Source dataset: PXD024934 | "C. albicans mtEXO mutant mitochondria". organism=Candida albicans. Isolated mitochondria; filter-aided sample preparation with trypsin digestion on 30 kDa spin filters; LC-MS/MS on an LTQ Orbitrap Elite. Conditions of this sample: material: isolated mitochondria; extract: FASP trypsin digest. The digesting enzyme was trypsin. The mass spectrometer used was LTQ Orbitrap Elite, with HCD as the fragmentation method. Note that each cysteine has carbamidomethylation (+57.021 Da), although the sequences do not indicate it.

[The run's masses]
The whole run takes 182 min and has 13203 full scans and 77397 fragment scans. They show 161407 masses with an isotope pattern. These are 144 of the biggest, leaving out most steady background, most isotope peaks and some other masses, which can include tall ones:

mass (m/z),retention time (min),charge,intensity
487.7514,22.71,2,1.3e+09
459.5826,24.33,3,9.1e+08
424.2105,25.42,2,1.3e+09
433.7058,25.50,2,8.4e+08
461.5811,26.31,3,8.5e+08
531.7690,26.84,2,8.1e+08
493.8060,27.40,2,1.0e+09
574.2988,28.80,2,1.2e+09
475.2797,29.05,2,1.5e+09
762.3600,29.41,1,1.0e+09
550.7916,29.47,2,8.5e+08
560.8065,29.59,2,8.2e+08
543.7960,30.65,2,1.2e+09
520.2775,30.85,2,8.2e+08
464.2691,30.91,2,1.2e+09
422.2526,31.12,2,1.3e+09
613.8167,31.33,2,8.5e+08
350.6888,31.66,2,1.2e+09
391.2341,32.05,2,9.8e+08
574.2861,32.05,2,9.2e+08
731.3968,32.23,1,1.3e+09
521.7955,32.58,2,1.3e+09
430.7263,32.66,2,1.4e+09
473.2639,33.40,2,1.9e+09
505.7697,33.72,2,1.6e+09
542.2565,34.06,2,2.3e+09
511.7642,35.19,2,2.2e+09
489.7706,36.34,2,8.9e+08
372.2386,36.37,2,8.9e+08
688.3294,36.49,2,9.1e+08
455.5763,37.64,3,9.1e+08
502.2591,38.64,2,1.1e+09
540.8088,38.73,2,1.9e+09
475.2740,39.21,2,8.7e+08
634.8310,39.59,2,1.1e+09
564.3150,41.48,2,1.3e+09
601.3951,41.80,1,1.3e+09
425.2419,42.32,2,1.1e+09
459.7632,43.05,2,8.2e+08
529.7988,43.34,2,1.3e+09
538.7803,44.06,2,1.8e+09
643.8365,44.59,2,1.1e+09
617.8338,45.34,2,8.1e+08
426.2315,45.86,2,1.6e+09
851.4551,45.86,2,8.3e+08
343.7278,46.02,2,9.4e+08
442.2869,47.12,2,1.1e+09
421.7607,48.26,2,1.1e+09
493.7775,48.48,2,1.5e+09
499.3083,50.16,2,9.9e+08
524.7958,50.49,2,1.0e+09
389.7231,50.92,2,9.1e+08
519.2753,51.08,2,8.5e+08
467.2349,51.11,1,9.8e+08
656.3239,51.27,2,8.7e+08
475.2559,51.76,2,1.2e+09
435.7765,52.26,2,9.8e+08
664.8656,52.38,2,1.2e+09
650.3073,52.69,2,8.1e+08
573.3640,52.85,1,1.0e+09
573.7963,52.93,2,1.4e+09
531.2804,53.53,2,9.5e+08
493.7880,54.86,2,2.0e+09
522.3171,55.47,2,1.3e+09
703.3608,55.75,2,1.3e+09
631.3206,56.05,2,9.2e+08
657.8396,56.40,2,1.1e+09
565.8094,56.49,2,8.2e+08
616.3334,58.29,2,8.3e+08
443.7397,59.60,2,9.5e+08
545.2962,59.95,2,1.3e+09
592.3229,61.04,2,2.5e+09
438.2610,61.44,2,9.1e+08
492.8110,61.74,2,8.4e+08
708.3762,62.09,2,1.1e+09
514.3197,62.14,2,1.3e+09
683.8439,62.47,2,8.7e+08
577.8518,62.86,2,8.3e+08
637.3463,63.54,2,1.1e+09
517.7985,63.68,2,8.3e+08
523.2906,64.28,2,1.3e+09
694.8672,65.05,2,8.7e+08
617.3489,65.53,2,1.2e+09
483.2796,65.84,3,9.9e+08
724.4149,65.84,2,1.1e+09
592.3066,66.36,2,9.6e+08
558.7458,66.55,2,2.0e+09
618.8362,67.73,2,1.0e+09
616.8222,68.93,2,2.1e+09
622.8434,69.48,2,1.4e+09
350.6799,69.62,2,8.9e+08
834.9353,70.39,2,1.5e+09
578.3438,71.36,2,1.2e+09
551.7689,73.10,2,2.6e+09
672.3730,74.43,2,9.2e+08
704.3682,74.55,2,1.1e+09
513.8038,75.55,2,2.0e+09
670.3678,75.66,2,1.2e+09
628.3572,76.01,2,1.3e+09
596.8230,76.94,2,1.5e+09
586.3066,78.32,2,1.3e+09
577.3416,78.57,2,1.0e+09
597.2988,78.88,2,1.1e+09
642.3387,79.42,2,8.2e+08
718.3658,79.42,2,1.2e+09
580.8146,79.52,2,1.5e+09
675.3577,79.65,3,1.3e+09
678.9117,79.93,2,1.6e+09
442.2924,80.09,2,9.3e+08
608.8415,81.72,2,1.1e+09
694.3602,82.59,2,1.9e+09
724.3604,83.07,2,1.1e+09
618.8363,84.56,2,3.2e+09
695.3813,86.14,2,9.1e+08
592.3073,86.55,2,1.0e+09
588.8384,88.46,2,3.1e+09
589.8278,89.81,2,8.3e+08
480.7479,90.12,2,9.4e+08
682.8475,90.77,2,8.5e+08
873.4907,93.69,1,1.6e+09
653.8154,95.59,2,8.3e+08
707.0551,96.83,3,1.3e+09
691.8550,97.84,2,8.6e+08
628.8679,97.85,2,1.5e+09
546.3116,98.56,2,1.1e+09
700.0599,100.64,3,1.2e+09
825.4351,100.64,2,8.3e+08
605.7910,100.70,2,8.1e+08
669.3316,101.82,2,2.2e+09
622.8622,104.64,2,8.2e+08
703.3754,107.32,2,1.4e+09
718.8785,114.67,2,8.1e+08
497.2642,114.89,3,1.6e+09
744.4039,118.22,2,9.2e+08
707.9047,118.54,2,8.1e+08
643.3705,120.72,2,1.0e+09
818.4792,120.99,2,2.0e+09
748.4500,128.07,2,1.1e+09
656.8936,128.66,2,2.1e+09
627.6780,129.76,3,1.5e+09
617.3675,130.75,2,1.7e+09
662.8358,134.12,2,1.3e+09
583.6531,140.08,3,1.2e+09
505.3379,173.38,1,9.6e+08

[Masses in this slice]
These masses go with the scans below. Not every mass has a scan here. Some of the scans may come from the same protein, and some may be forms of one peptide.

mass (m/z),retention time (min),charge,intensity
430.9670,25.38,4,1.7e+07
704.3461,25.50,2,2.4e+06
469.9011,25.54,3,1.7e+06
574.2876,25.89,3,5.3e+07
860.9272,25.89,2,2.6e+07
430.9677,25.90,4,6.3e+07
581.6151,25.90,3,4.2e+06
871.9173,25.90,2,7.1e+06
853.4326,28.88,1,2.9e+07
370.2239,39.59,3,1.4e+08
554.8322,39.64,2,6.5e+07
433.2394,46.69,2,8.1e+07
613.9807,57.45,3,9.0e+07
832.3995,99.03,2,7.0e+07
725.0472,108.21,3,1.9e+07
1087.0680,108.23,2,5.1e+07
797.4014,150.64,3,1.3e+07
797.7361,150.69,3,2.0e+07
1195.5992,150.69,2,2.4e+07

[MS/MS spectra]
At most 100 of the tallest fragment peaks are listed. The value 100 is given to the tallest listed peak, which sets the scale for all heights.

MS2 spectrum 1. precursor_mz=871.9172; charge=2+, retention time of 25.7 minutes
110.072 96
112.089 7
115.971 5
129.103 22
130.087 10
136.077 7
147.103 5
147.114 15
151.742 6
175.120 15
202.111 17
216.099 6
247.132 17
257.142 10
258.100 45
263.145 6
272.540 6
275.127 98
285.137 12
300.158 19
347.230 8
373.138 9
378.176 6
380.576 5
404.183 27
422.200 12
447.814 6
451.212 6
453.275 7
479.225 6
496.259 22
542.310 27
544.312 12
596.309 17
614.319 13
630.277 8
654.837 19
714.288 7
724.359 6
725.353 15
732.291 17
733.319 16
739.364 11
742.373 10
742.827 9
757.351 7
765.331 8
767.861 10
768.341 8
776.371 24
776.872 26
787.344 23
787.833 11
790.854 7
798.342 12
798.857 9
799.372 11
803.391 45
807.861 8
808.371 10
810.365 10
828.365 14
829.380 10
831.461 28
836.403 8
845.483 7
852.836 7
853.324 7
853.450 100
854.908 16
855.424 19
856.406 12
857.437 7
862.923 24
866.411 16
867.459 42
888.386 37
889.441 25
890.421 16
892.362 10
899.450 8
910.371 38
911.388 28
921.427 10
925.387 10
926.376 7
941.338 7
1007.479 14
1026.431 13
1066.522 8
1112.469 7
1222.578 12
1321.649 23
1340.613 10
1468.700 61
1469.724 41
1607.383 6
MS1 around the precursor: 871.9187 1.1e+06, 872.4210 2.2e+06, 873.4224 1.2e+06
Identified fragments: 147.11: y1+ +K, 347.23: y3+ +SI, 1007.48: y9+, 1222.58: y11+ +NT, 1321.65: y12+ +V, 1468.70: y13+ +F, 803.39: y14++ +H, 275.13: b2+ +HH, 422.20: b3+ +F, 798.86: b14++, 129.10: y1-H2O+, 130.09: y1-NH3+, 378.18: y7-H2O++, 404.18: b3-H2O+, 733.32: b13-H2O++, 247.13: a2+, 862.92: parent-H2O++, 110.07: immonium H
Peptide candidates:
1. HHFVNTPHSTSESIK with a sodium ion in place of a proton (+21.982 Da); the site is not settled (good)
Protein: Glycine cleavage system P protein (GCV2, A0A1D8PE97)

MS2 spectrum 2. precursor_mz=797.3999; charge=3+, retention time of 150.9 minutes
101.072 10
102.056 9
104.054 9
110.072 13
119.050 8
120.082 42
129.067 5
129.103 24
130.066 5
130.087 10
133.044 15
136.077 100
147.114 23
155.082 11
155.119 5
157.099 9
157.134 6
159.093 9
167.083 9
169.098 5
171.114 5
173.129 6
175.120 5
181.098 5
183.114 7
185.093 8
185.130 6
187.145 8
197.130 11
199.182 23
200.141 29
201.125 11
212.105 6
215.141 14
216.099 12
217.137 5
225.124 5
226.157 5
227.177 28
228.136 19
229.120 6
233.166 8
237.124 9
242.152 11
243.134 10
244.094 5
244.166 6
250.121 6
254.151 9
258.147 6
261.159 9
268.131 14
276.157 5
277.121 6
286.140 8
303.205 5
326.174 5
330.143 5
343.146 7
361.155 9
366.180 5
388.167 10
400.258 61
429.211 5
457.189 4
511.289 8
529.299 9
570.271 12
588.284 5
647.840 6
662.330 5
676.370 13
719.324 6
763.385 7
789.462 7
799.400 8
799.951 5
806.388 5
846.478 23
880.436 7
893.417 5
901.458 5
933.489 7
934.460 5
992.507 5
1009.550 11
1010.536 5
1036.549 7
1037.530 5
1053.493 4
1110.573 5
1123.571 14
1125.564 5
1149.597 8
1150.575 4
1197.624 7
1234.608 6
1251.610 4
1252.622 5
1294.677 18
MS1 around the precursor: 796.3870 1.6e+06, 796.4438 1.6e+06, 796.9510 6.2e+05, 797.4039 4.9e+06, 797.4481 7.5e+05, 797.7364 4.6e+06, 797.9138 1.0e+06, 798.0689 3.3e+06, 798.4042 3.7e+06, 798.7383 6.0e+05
Identified fragments: 147.11: y1+ +K, 303.21: y3+ +GV, 400.26: y4+ +P, 529.30: y5+ +E, 676.37: y6+ +F, 789.46: y7+ +L, 846.48: y8+ +G, 1009.55: y9+ +Y, 1197.62: y11+ +ST, 1294.68: y12+ +P, 647.84: y12++, 228.14: b2+ +NL, 388.17: b3+ +C, 588.28: b5+ +SI, 719.32: b6+ +M, 129.10: y1-H2O+, 130.09: y1-NH3+, 511.29: y5-H2O+, 992.51: y9-NH3+, 457.19: b4-H2O+, 570.27: b5-H2O+, 200.14: a2+, 155.08: internal PG, 157.10: internal GV, 167.08: internal PS-H2O, 171.11: internal GL, 173.13: internal SI-CO, 183.11: internal SI-H2O, 185.09: internal PS, 187.15: internal IT-CO, 197.13: internal IT-H2O, 201.13: internal SI, 215.14: internal IT, 233.17: internal LF-CO, 254.15: internal PGV, 261.16: internal LF, 268.13: internal PST-H2O, 277.12: internal FE, 286.14: internal PST, 343.15: internal LCS-H2O, 361.16: internal LCS, 102.06: immonium E, 104.05: immonium M, 120.08: immonium F, 133.04: immonium C(cam), 136.08: immonium Y
Peptide candidates:
1. NLCSIMITYPSTYGLFEPGVK (firm)
Protein: Glycine cleavage system P protein (GCV2, A0A1D8PE97)

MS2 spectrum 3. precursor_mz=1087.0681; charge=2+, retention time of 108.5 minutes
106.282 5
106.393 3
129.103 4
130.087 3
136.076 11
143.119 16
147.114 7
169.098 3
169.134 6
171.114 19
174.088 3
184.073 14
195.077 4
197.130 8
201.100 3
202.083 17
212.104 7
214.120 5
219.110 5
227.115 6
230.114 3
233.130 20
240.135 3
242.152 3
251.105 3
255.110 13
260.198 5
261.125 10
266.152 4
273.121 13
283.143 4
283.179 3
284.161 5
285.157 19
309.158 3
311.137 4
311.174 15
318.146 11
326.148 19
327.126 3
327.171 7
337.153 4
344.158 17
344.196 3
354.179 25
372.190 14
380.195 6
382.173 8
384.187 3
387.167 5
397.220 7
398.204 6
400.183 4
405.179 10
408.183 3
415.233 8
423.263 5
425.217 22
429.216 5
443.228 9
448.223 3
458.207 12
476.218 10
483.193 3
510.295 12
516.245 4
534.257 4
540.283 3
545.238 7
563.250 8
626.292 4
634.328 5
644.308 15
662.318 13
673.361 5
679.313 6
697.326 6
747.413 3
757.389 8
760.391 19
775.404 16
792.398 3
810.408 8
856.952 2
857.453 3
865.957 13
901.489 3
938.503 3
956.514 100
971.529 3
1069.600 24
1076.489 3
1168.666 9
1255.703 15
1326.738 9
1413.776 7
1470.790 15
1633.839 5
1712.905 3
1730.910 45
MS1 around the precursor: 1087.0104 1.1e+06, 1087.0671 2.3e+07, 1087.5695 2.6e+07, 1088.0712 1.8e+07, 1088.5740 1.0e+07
Identified fragments: 147.11: y1+ +K, 260.20: y2+ +I, 423.26: y3+ +Y, 510.30: y4+ +S, 673.36: y5+ +Y, 760.39: y6+ +S, 956.51: y8+ +PV, 1069.60: y9+ +I, 1168.67: y10+ +V, 1255.70: y11+ +S, 1326.74: y12+ +A, 1413.78: y13+ +S, 1470.79: y14+ +G, 1730.91: y16+ +PY, 865.96: y16++, 171.11: b2+ +AV, 285.16: b3+ +N, 372.19: b4+ +S, 443.23: b5+ +A, 540.28: b6+ +P, 129.10: y1-H2O+, 130.09: y1-NH3+, 938.50: y8-H2O+, 1712.91: y16-H2O+, 856.95: y16-H2O++, 857.45: y16-NH3++, 354.18: b4-H2O+, 425.22: b5-H2O+, 143.12: a2+, 344.20: a4+, 415.23: a5+, 169.10: internal AP, 169.13: internal PV-CO, 174.09: internal NS-CO, 184.07: internal NS-H2O, 197.13: internal PV, 202.08: internal NS, 214.12: internal VN, 233.13: internal PY-CO, 251.11: internal SY, 255.11: internal NSA-H2O, 261.13: internal PY, 266.15: internal PVS-H2O, 273.12: internal NSA, 284.16: internal PVS, 318.15: internal PYG, 405.18: internal PYGS, 476.22: internal PYGSA, 534.26: internal PVSYS, 563.25: internal PYGSAS, 697.33: internal PVSYSY, 136.08: immonium Y
Peptide candidates:
1. AVNSAPYGSASVIPVSYSYIK (firm)
Protein: Glycine cleavage system P protein (GCV2, A0A1D8PE97)

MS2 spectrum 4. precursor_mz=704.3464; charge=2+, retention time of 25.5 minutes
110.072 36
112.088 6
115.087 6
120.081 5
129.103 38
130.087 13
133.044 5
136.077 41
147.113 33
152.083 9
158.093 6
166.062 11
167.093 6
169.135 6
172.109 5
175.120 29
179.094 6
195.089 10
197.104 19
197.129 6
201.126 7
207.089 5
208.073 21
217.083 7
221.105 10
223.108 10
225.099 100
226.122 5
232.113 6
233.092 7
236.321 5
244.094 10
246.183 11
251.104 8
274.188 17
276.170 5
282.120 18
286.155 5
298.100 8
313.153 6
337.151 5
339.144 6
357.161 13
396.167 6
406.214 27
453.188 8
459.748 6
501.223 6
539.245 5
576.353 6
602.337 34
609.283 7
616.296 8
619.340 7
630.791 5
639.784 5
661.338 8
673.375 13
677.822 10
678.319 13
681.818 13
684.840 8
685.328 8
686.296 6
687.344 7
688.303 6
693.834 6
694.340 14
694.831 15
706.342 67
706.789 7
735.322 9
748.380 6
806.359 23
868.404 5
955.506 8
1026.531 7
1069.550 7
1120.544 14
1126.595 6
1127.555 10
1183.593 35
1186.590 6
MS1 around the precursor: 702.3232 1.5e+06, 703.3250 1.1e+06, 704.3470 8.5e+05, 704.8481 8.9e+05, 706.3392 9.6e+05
Identified fragments: 147.11: y1+ +K, 246.18: y2+ +V, 406.21: y3+ +C, 602.34: y5+ +PV, 673.38: y6+ +A, 955.51: y9+ +PGQ, 1069.55: y11+ +GG, 1183.59: y13+ +GG, 225.10: b2+ +SH, 282.12: b3+ +G, 339.14: b4+ +G, 396.17: b5+ +G, 453.19: b6+ +G, 735.32: b9+ +PGQ, 806.36: b10+ +A, 129.10: y1-H2O+, 130.09: y1-NH3+, 207.09: b2-H2O+, 197.10: a2+, 357.16: internal PVC, 110.07: immonium H, 133.04: immonium C(cam)
Peptide candidates:
1. SHGGGGPGQAPVCVK (firm)
Protein: Glycine cleavage system P protein (GCV2, A0A1D8PE97)

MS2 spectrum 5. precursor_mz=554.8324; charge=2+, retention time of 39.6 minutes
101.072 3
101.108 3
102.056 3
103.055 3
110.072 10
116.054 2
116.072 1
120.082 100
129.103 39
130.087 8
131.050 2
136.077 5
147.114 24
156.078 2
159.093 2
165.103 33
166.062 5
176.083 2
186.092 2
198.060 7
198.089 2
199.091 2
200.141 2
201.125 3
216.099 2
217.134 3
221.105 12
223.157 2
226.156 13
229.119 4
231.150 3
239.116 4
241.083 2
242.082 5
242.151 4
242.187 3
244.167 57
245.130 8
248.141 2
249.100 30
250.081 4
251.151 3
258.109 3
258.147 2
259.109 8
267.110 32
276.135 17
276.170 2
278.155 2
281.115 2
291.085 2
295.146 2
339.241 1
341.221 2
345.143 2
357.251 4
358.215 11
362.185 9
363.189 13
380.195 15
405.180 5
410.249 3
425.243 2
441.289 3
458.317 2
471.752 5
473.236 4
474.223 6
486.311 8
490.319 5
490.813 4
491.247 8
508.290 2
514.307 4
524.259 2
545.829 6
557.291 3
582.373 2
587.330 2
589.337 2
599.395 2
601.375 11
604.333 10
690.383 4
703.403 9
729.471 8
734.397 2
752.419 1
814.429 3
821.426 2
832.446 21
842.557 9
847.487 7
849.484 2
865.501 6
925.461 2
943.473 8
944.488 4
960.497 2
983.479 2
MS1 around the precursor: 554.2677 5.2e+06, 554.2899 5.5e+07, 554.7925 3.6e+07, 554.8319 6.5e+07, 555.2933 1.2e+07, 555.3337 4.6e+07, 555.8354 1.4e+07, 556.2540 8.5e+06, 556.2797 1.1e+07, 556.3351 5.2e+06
Identified fragments: 147.11: y1+ +K, 244.17: y2+ +P, 357.25: y3+ +L, 601.38: y5+ +PF, 729.47: y6+ +K, 842.56: y7+ +L, 267.11: b2+ +EH, 380.20: b3+ +L, 508.29: b4+ +K, 752.42: b6+ +PF, 865.50: b7+ +L, 129.10: y1-H2O+, 130.09: y1-NH3+, 226.16: y2-H2O+, 339.24: y3-H2O+, 486.31: y4-H2O+, 249.10: b2-H2O+, 362.19: b3-H2O+, 587.33: b5-H2O+, 734.40: b6-H2O+, 847.49: b7-H2O+, 102.06: a1+, 239.12: a2+, 545.83: parent-H2O++, 217.13: internal PF-CO, 223.16: internal HL-CO, 242.19: internal LK, 245.13: internal PF, 251.15: internal HL, 358.22: internal PFL, 101.11: immonium K, 110.07: immonium H, 120.08: immonium F
Peptide candidates:
1. EHLKPFLPK (firm)
Protein: Glycine cleavage system P protein (GCV2, A0A1D8PE97)

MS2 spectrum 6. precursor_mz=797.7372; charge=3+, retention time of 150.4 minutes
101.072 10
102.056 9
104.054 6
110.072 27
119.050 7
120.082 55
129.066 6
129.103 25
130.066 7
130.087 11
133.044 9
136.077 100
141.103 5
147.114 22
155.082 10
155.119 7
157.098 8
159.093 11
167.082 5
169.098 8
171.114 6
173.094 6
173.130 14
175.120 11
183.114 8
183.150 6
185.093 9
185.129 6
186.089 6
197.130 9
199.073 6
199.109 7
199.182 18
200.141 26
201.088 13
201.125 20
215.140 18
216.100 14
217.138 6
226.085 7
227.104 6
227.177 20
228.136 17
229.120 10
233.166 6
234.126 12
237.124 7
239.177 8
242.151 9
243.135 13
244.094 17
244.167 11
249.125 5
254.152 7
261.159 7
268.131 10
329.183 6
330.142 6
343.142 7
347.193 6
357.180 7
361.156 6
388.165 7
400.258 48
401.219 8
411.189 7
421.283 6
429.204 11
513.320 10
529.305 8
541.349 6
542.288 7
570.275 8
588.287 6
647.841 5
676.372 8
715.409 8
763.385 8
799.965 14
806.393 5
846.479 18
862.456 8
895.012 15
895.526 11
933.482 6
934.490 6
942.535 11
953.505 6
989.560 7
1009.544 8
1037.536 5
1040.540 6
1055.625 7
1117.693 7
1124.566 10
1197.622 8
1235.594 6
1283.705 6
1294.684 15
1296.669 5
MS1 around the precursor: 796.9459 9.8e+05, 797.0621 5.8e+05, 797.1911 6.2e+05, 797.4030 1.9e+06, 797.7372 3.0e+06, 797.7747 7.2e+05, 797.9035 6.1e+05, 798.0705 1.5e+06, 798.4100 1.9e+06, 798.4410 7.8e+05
Identified fragments: 147.11: y1+ +K, 400.26: y4+ +PGV, 529.31: y5+ +E, 676.37: y6+ +F, 846.48: y8+ +GL, 1009.54: y9+ +Y, 1197.62: y11+ +ST, 1294.68: y12+ +P, 647.84: y12++, 228.14: b2+ +NL, 388.17: b3+ +C, 588.29: b5+ +SI, 129.10: y1-H2O+, 130.09: y1-NH3+, 570.28: b5-H2O+, 200.14: a2+, 254.15: internal PGV, 361.16: internal LCS, 102.06: immonium E, 104.05: immonium M, 120.08: immonium F, 133.04: immonium C(cam), 136.08: immonium Y
Peptide candidates:
1. NLCSIMITYPSTYGLFEPGVK via the M+1 peak (firm)
Protein: Glycine cleavage system P protein (GCV2, A0A1D8PE97)

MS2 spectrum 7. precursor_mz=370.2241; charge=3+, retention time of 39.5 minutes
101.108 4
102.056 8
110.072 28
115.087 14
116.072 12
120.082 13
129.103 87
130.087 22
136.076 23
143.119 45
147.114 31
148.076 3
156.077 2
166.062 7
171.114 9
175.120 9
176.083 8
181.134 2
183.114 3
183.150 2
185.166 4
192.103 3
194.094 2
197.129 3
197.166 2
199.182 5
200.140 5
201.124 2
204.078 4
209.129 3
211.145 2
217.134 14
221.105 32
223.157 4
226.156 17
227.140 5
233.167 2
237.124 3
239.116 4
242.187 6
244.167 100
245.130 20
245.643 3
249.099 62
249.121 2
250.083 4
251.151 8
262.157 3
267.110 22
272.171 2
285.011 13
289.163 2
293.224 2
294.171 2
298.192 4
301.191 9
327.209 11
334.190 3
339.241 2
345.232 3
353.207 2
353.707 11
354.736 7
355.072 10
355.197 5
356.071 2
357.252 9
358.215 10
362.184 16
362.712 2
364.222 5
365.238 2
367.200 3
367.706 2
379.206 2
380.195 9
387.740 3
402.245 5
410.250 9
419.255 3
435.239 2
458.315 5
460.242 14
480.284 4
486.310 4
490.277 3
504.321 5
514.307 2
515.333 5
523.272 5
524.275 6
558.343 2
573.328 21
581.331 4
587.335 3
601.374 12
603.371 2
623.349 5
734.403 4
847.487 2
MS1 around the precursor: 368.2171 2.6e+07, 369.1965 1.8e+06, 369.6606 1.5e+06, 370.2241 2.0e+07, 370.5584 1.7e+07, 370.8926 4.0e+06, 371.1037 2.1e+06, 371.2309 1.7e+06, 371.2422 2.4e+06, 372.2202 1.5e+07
Same neutral mass as scan 5, at another charge and at about the same time. Shared peaks include scan 5's b2+, b3+, y1+, y2+, y3+ and y5+.
Identified fragments: 147.11: y1+ +K, 244.17: y2+ +P, 357.25: y3+ +L, 504.32: y4+ +F, 601.37: y5+ +P, 301.19: y5++, 365.24: y6++ +K, 327.21: y8+++ +HL, 267.11: b2+ +EH, 380.20: b3+ +L, 129.10: y1-H2O+, 130.09: y1-NH3+, 226.16: y2-H2O+, 227.14: y2-NH3+, 339.24: y3-H2O+, 486.31: y4-H2O+, 249.10: b2-H2O+, 362.18: b3-H2O+, 490.28: b4-H2O+, 245.64: b4-H2O++, 587.34: b5-H2O+, 294.17: b5-H2O++, 734.40: b6-H2O+, 367.71: b6-H2O++, 847.49: b7-H2O+, 102.06: a1+, 239.12: a2+, 364.22: parent-H2O+++, 358.22: internal PFL, 101.11: immonium K, 110.07: immonium H, 120.08: immonium F
Peptide candidates:
1. EHLKPFLPK (firm)
Protein: Glycine cleavage system P protein (GCV2, A0A1D8PE97)

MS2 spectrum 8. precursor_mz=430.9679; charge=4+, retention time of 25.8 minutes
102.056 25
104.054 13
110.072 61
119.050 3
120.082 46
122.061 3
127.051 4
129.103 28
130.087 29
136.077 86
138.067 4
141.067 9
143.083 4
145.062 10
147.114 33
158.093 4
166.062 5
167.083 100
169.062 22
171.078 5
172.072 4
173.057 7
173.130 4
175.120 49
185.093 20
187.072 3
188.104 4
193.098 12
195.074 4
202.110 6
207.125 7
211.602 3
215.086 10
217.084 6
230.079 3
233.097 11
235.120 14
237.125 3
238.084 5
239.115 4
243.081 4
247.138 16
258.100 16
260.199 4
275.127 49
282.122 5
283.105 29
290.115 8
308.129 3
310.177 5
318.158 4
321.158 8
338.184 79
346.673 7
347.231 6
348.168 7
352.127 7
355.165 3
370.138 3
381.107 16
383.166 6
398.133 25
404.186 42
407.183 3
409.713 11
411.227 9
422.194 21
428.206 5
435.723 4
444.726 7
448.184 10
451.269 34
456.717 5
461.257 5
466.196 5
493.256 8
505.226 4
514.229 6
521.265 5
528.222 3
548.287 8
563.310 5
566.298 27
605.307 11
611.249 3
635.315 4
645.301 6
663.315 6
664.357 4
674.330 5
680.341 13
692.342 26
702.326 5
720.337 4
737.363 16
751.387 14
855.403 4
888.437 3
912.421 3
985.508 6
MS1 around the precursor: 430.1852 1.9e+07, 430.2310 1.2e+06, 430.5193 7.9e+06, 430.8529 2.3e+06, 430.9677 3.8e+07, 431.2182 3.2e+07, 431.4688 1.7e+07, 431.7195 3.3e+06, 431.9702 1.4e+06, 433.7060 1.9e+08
Relative to scan 1, the neutral mass is about 21.98 Da lighter. The peaks in common include that scan's b2+, b3+, y1+ and y3+. Shifted by that mass: scan 1's y9+ to 985.51.
Identified fragments: 147.11: y1+ +K, 260.20: y2+ +I, 347.23: y3+ +S, 563.31: y5+ +SE, 664.36: y6+ +T, 751.39: y7+ +S, 888.44: y8+ +H, 444.73: y8++, 985.51: y9+ +P, 493.26: y9++, 275.13: b2+ +HH, 138.07: b2++, 422.19: b3+ +F, 211.60: b3++, 521.27: b4+ +V, 635.32: b5+ +N, 318.16: b5++, 129.10: y1-H2O+, 130.09: y1-NH3+, 435.72: y8-H2O++, 404.19: b3-H2O+, 102.06: immonium E, 110.07: immonium H, 120.08: immonium F
Peptide candidates:
1. HHFVNTPHSTSESIK (firm)
Protein: Glycine cleavage system P protein (GCV2, A0A1D8PE97)

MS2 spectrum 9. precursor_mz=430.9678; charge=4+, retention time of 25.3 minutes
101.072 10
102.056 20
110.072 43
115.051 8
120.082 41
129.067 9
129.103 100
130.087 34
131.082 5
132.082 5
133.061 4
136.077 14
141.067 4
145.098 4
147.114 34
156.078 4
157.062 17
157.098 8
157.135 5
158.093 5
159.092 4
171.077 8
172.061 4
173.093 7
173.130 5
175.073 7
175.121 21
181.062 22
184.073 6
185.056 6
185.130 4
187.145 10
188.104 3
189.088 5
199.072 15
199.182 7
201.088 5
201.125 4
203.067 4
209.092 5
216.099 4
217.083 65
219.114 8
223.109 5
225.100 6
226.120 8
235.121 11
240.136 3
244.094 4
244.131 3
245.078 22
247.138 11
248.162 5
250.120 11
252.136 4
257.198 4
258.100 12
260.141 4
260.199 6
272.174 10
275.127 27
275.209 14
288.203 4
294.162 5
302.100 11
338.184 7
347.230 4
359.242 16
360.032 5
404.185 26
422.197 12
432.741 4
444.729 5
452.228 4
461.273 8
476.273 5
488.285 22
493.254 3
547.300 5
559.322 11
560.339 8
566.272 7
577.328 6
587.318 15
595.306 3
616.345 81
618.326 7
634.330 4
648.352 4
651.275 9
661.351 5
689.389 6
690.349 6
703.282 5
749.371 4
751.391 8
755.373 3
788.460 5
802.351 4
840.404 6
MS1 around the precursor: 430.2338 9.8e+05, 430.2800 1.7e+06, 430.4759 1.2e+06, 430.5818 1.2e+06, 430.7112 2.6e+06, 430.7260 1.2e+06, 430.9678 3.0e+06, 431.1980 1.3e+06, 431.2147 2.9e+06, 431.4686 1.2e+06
The same precursor as scan 8. Recurring here: scan 8's b2+, b3+, y1+, y2+, y3+, y7+, y8++ and y9++.
Identified fragments: 147.11: y1+ +K, 260.20: y2+ +I, 347.23: y3+ +S, 476.27: y4+ +E, 751.39: y7+ +STS, 444.73: y8++ +H, 493.25: y9++ +P, 275.13: b2+ +HH, 422.20: b3+ +F, 129.10: y1-H2O+, 130.09: y1-NH3+, 404.19: b3-H2O+, 102.06: immonium E, 110.07: immonium H, 120.08: immonium F
Peptide candidates:
1. HHFVNTPHSTSESIK (firm)
Protein: Glycine cleavage system P protein (GCV2, A0A1D8PE97)

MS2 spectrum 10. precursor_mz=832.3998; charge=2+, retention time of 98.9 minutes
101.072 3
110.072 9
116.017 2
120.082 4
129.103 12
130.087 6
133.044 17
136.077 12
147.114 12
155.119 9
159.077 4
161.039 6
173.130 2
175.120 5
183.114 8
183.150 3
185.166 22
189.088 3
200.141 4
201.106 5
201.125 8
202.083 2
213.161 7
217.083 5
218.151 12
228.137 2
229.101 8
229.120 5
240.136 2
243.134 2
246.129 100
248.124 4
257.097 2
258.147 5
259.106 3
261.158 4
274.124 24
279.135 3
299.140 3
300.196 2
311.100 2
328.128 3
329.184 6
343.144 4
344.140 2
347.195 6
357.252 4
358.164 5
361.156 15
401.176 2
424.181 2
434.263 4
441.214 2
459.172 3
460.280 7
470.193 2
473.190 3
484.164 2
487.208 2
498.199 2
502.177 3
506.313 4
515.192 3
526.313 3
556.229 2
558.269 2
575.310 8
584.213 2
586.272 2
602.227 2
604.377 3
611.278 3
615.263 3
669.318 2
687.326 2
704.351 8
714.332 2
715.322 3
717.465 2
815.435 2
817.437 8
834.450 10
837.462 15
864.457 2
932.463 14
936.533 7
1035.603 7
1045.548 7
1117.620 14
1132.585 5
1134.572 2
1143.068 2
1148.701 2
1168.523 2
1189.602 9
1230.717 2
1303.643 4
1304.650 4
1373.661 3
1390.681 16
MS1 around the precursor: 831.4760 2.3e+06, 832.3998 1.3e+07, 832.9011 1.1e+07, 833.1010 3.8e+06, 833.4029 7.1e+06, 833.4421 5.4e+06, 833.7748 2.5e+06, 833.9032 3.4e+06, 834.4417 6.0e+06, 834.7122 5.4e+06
Identified fragments: 147.11: y1+ +K, 218.15: y2+ +A, 347.20: y3+ +E, 460.28: y4+ +L, 575.31: y5+ +D, 704.35: y6+ +E, 817.44: y7+ +L, 932.46: y8+ +D, 1045.55: y9+ +I, 1132.59: y10+ +S, 1189.60: y11+ +G, 1303.64: y12+ +N, 1390.68: y13+ +S, 274.12: b2+ +CL, 361.16: b3+ +S, 129.10: y1-H2O+, 130.09: y1-NH3+, 200.14: y2-H2O+, 201.13: y2-NH3+, 329.18: y3-H2O+, 687.33: y6-NH3+, 1373.66: y13-NH3+, 343.14: b3-H2O+, 515.19: b5-NH3+, 602.23: b6-NH3+, 714.33: b7-H2O+, 133.04: a1+, 246.13: a2+, 202.08: internal SN, 229.12: internal ID, 240.14: internal GSI-H2O, 243.13: internal LE, 258.15: internal GSI, 259.11: internal SNG, 358.16: internal DLE, 473.19: internal DLED, 487.21: internal EDLE, 1304.65: y12+ isotope
Peptide candidates:
1. CLSNGSIDLEDLEAK (firm)
Protein: Glycine cleavage system P protein (GCV2, A0A1D8PE97)

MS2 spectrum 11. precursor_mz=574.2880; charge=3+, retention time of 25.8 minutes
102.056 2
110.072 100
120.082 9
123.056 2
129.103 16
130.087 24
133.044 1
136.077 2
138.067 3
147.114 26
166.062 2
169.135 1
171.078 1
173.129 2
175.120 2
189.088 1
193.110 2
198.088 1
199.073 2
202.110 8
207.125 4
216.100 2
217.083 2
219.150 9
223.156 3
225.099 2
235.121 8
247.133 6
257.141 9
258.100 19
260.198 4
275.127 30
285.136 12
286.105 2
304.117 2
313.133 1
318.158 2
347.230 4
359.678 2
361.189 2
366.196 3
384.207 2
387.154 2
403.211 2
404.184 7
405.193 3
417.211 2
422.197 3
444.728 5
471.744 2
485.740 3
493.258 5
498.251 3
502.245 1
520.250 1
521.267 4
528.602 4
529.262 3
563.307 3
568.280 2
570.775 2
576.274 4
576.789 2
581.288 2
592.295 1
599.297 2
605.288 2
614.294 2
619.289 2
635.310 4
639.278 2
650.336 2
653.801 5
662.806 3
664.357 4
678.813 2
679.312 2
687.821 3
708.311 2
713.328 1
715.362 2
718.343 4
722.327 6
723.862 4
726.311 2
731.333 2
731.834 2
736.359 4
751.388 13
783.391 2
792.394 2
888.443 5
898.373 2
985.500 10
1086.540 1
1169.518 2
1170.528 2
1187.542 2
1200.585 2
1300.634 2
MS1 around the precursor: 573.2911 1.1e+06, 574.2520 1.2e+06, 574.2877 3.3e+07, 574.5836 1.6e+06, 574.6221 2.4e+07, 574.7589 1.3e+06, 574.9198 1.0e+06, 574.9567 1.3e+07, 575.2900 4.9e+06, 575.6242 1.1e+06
The same neutral mass as scan 9, in a different charge state. The peaks in common include scan 9's b2+, b3+, y1+, y2+, y3+, y7+, y8++ and y9++.
Identified fragments: 147.11: y1+ +K, 260.20: y2+ +I, 347.23: y3+ +S, 563.31: y5+ +SE, 664.36: y6+ +T, 751.39: y7+ +S, 888.44: y8+ +H, 444.73: y8++, 985.50: y9+ +P, 493.26: y9++, 1086.54: y10+ +T, 1200.59: y11+ +N, 650.34: y12++ +V, 723.86: y13++ +F, 792.39: y14++ +H, 528.60: y14+++, 275.13: b2+ +HH, 138.07: b2++, 422.20: b3+ +F, 521.27: b4+ +V, 635.31: b5+ +N, 318.16: b5++, 736.36: b6+ +T, 417.21: b7++ +P, 485.74: b8++ +H, 529.26: b9++ +S, 687.82: b12++ +TSE, 731.33: b13++ +S, 129.10: y1-H2O+, 130.09: y1-NH3+, 715.36: y13-NH3++, 783.39: y14-H2O++, 404.18: b3-H2O+, 718.34: b6-H2O+, 359.68: b6-H2O++, 520.25: b9-H2O++, 570.78: b10-H2O++, 614.29: b11-H2O++, 678.81: b12-H2O++, 679.31: b12-NH3++, 722.33: b13-H2O++, 247.13: a2+, 568.28: parent-H2O+++, 171.08: internal ST-H2O, 189.09: internal ST, 198.09: internal NT-H2O, 199.07: internal SE-H2O, 207.13: internal PH-CO, 216.10: internal NT, 217.08: internal SE, 225.10: internal HS, 235.12: internal PH, 257.14: internal HF-CO, 285.14: internal HF, 286.11: internal SES-H2O, 304.12: internal SES, 361.19: internal FVN, 384.21: internal HFV, 498.25: internal HFVN, 639.28: internal PHSTSE, 102.06: immonium E, 110.07: immonium H, 120.08: immonium F, 731.83: b13++ isotope
Peptide candidates:
1. HHFVNTPHSTSESIK (firm)
Protein: Glycine cleavage system P protein (GCV2, A0A1D8PE97)

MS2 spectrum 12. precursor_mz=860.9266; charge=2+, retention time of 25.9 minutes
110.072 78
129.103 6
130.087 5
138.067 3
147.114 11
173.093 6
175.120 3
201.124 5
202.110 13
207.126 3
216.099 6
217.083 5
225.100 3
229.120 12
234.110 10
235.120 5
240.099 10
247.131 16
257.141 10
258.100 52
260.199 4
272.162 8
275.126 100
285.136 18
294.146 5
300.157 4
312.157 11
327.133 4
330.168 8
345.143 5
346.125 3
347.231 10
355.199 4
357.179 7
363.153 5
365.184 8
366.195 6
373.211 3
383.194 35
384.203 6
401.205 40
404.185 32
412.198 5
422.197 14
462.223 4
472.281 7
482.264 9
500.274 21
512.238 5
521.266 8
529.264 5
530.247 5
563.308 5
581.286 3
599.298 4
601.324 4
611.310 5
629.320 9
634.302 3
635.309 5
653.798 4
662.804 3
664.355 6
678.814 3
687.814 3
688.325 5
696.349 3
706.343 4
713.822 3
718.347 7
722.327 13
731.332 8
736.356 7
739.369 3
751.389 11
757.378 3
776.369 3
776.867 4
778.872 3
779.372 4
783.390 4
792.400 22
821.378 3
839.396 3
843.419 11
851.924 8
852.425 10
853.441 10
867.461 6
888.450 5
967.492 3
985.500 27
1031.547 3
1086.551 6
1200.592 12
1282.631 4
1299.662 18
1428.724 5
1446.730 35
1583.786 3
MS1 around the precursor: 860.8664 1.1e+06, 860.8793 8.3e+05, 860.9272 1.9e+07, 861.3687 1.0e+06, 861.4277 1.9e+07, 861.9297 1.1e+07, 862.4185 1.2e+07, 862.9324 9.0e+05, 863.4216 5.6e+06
The same neutral mass as scan 9, at another charge. Shared peaks include that scan's b2+, b3+, y1+, y2+, y3+ and y7+.
Identified fragments: 147.11: y1+ +K, 260.20: y2+ +I, 347.23: y3+ +S, 563.31: y5+ +SE, 664.36: y6+ +T, 751.39: y7+ +S, 888.45: y8+ +H, 985.50: y9+ +P, 1086.55: y10+ +T, 1200.59: y11+ +N, 1299.66: y12+ +V, 1446.73: y13+ +F, 1583.79: y14+ +H, 792.40: y14++, 275.13: b2+ +HH, 422.20: b3+ +F, 521.27: b4+ +V, 635.31: b5+ +N, 736.36: b6+ +T, 687.81: b12++, 731.33: b13++ +S, 129.10: y1-H2O+, 130.09: y1-NH3+, 967.49: y9-H2O+, 1282.63: y12-NH3+, 1428.72: y13-H2O+, 783.39: y14-H2O++, 404.19: b3-H2O+, 718.35: b6-H2O+, 678.81: b12-H2O++, 722.33: b13-H2O++, 778.87: b14-H2O++, 247.13: a2+, 851.92: parent-H2O++, 201.12: internal SI, 207.13: internal PH-CO, 216.10: internal NT, 217.08: internal SE, 225.10: internal HS, 235.12: internal PH, 257.14: internal HF-CO, 285.14: internal HF, 312.16: internal ESI-H2O, 330.17: internal ESI, 384.20: internal HFV, 110.07: immonium H, 779.37: b14-H2O++ isotope, 852.43: parent-H2O++ isotope
Peptide candidates:
1. HHFVNTPHSTSESIK (firm)
Protein: Glycine cleavage system P protein (GCV2, A0A1D8PE97)

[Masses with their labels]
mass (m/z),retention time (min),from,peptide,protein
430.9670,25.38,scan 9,HHFVNTPHSTSESIK,GCV2
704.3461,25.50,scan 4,SHGGGGPGQAPVCVK,GCV2
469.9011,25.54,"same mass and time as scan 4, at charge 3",SHGGGGPGQAPVCVK,GCV2
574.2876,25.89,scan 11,HHFVNTPHSTSESIK,GCV2
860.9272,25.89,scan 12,HHFVNTPHSTSESIK,GCV2
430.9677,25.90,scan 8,HHFVNTPHSTSESIK,GCV2
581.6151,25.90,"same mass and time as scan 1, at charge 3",HHFVNTPHSTSESIK + a sodium ion in place of a proton (+21.982 Da) (site open),GCV2
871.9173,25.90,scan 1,HHFVNTPHSTSESIK with a sodium ion in place of a proton (+21.982 Da) (unlocalised),GCV2
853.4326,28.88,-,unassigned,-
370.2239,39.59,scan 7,EHLKPFLPK,GCV2
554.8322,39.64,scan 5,EHLKPFLPK,GCV2
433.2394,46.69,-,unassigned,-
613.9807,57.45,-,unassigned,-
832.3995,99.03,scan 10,CLSNGSIDLEDLEAK,GCV2
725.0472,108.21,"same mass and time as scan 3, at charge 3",AVNSAPYGSASVIPVSYSYIK,GCV2
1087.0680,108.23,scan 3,AVNSAPYGSASVIPVSYSYIK,GCV2
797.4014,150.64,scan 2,NLCSIMITYPSTYGLFEPGVK,GCV2
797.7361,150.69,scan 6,NLCSIMITYPSTYGLFEPGVK via the M+1 peak,GCV2
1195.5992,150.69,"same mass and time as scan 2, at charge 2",NLCSIMITYPSTYGLFEPGVK,GCV2

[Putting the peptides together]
- Scans 1, 2, 3, 4, 5, 6, 7, 8, 9, 10, 11 and 12: 6 peptides of Glycine cleavage system P protein (GCV2, A0A1D8PE97). These scans cover residues 653-667, 674-694 and 742-801 of its 999 residues.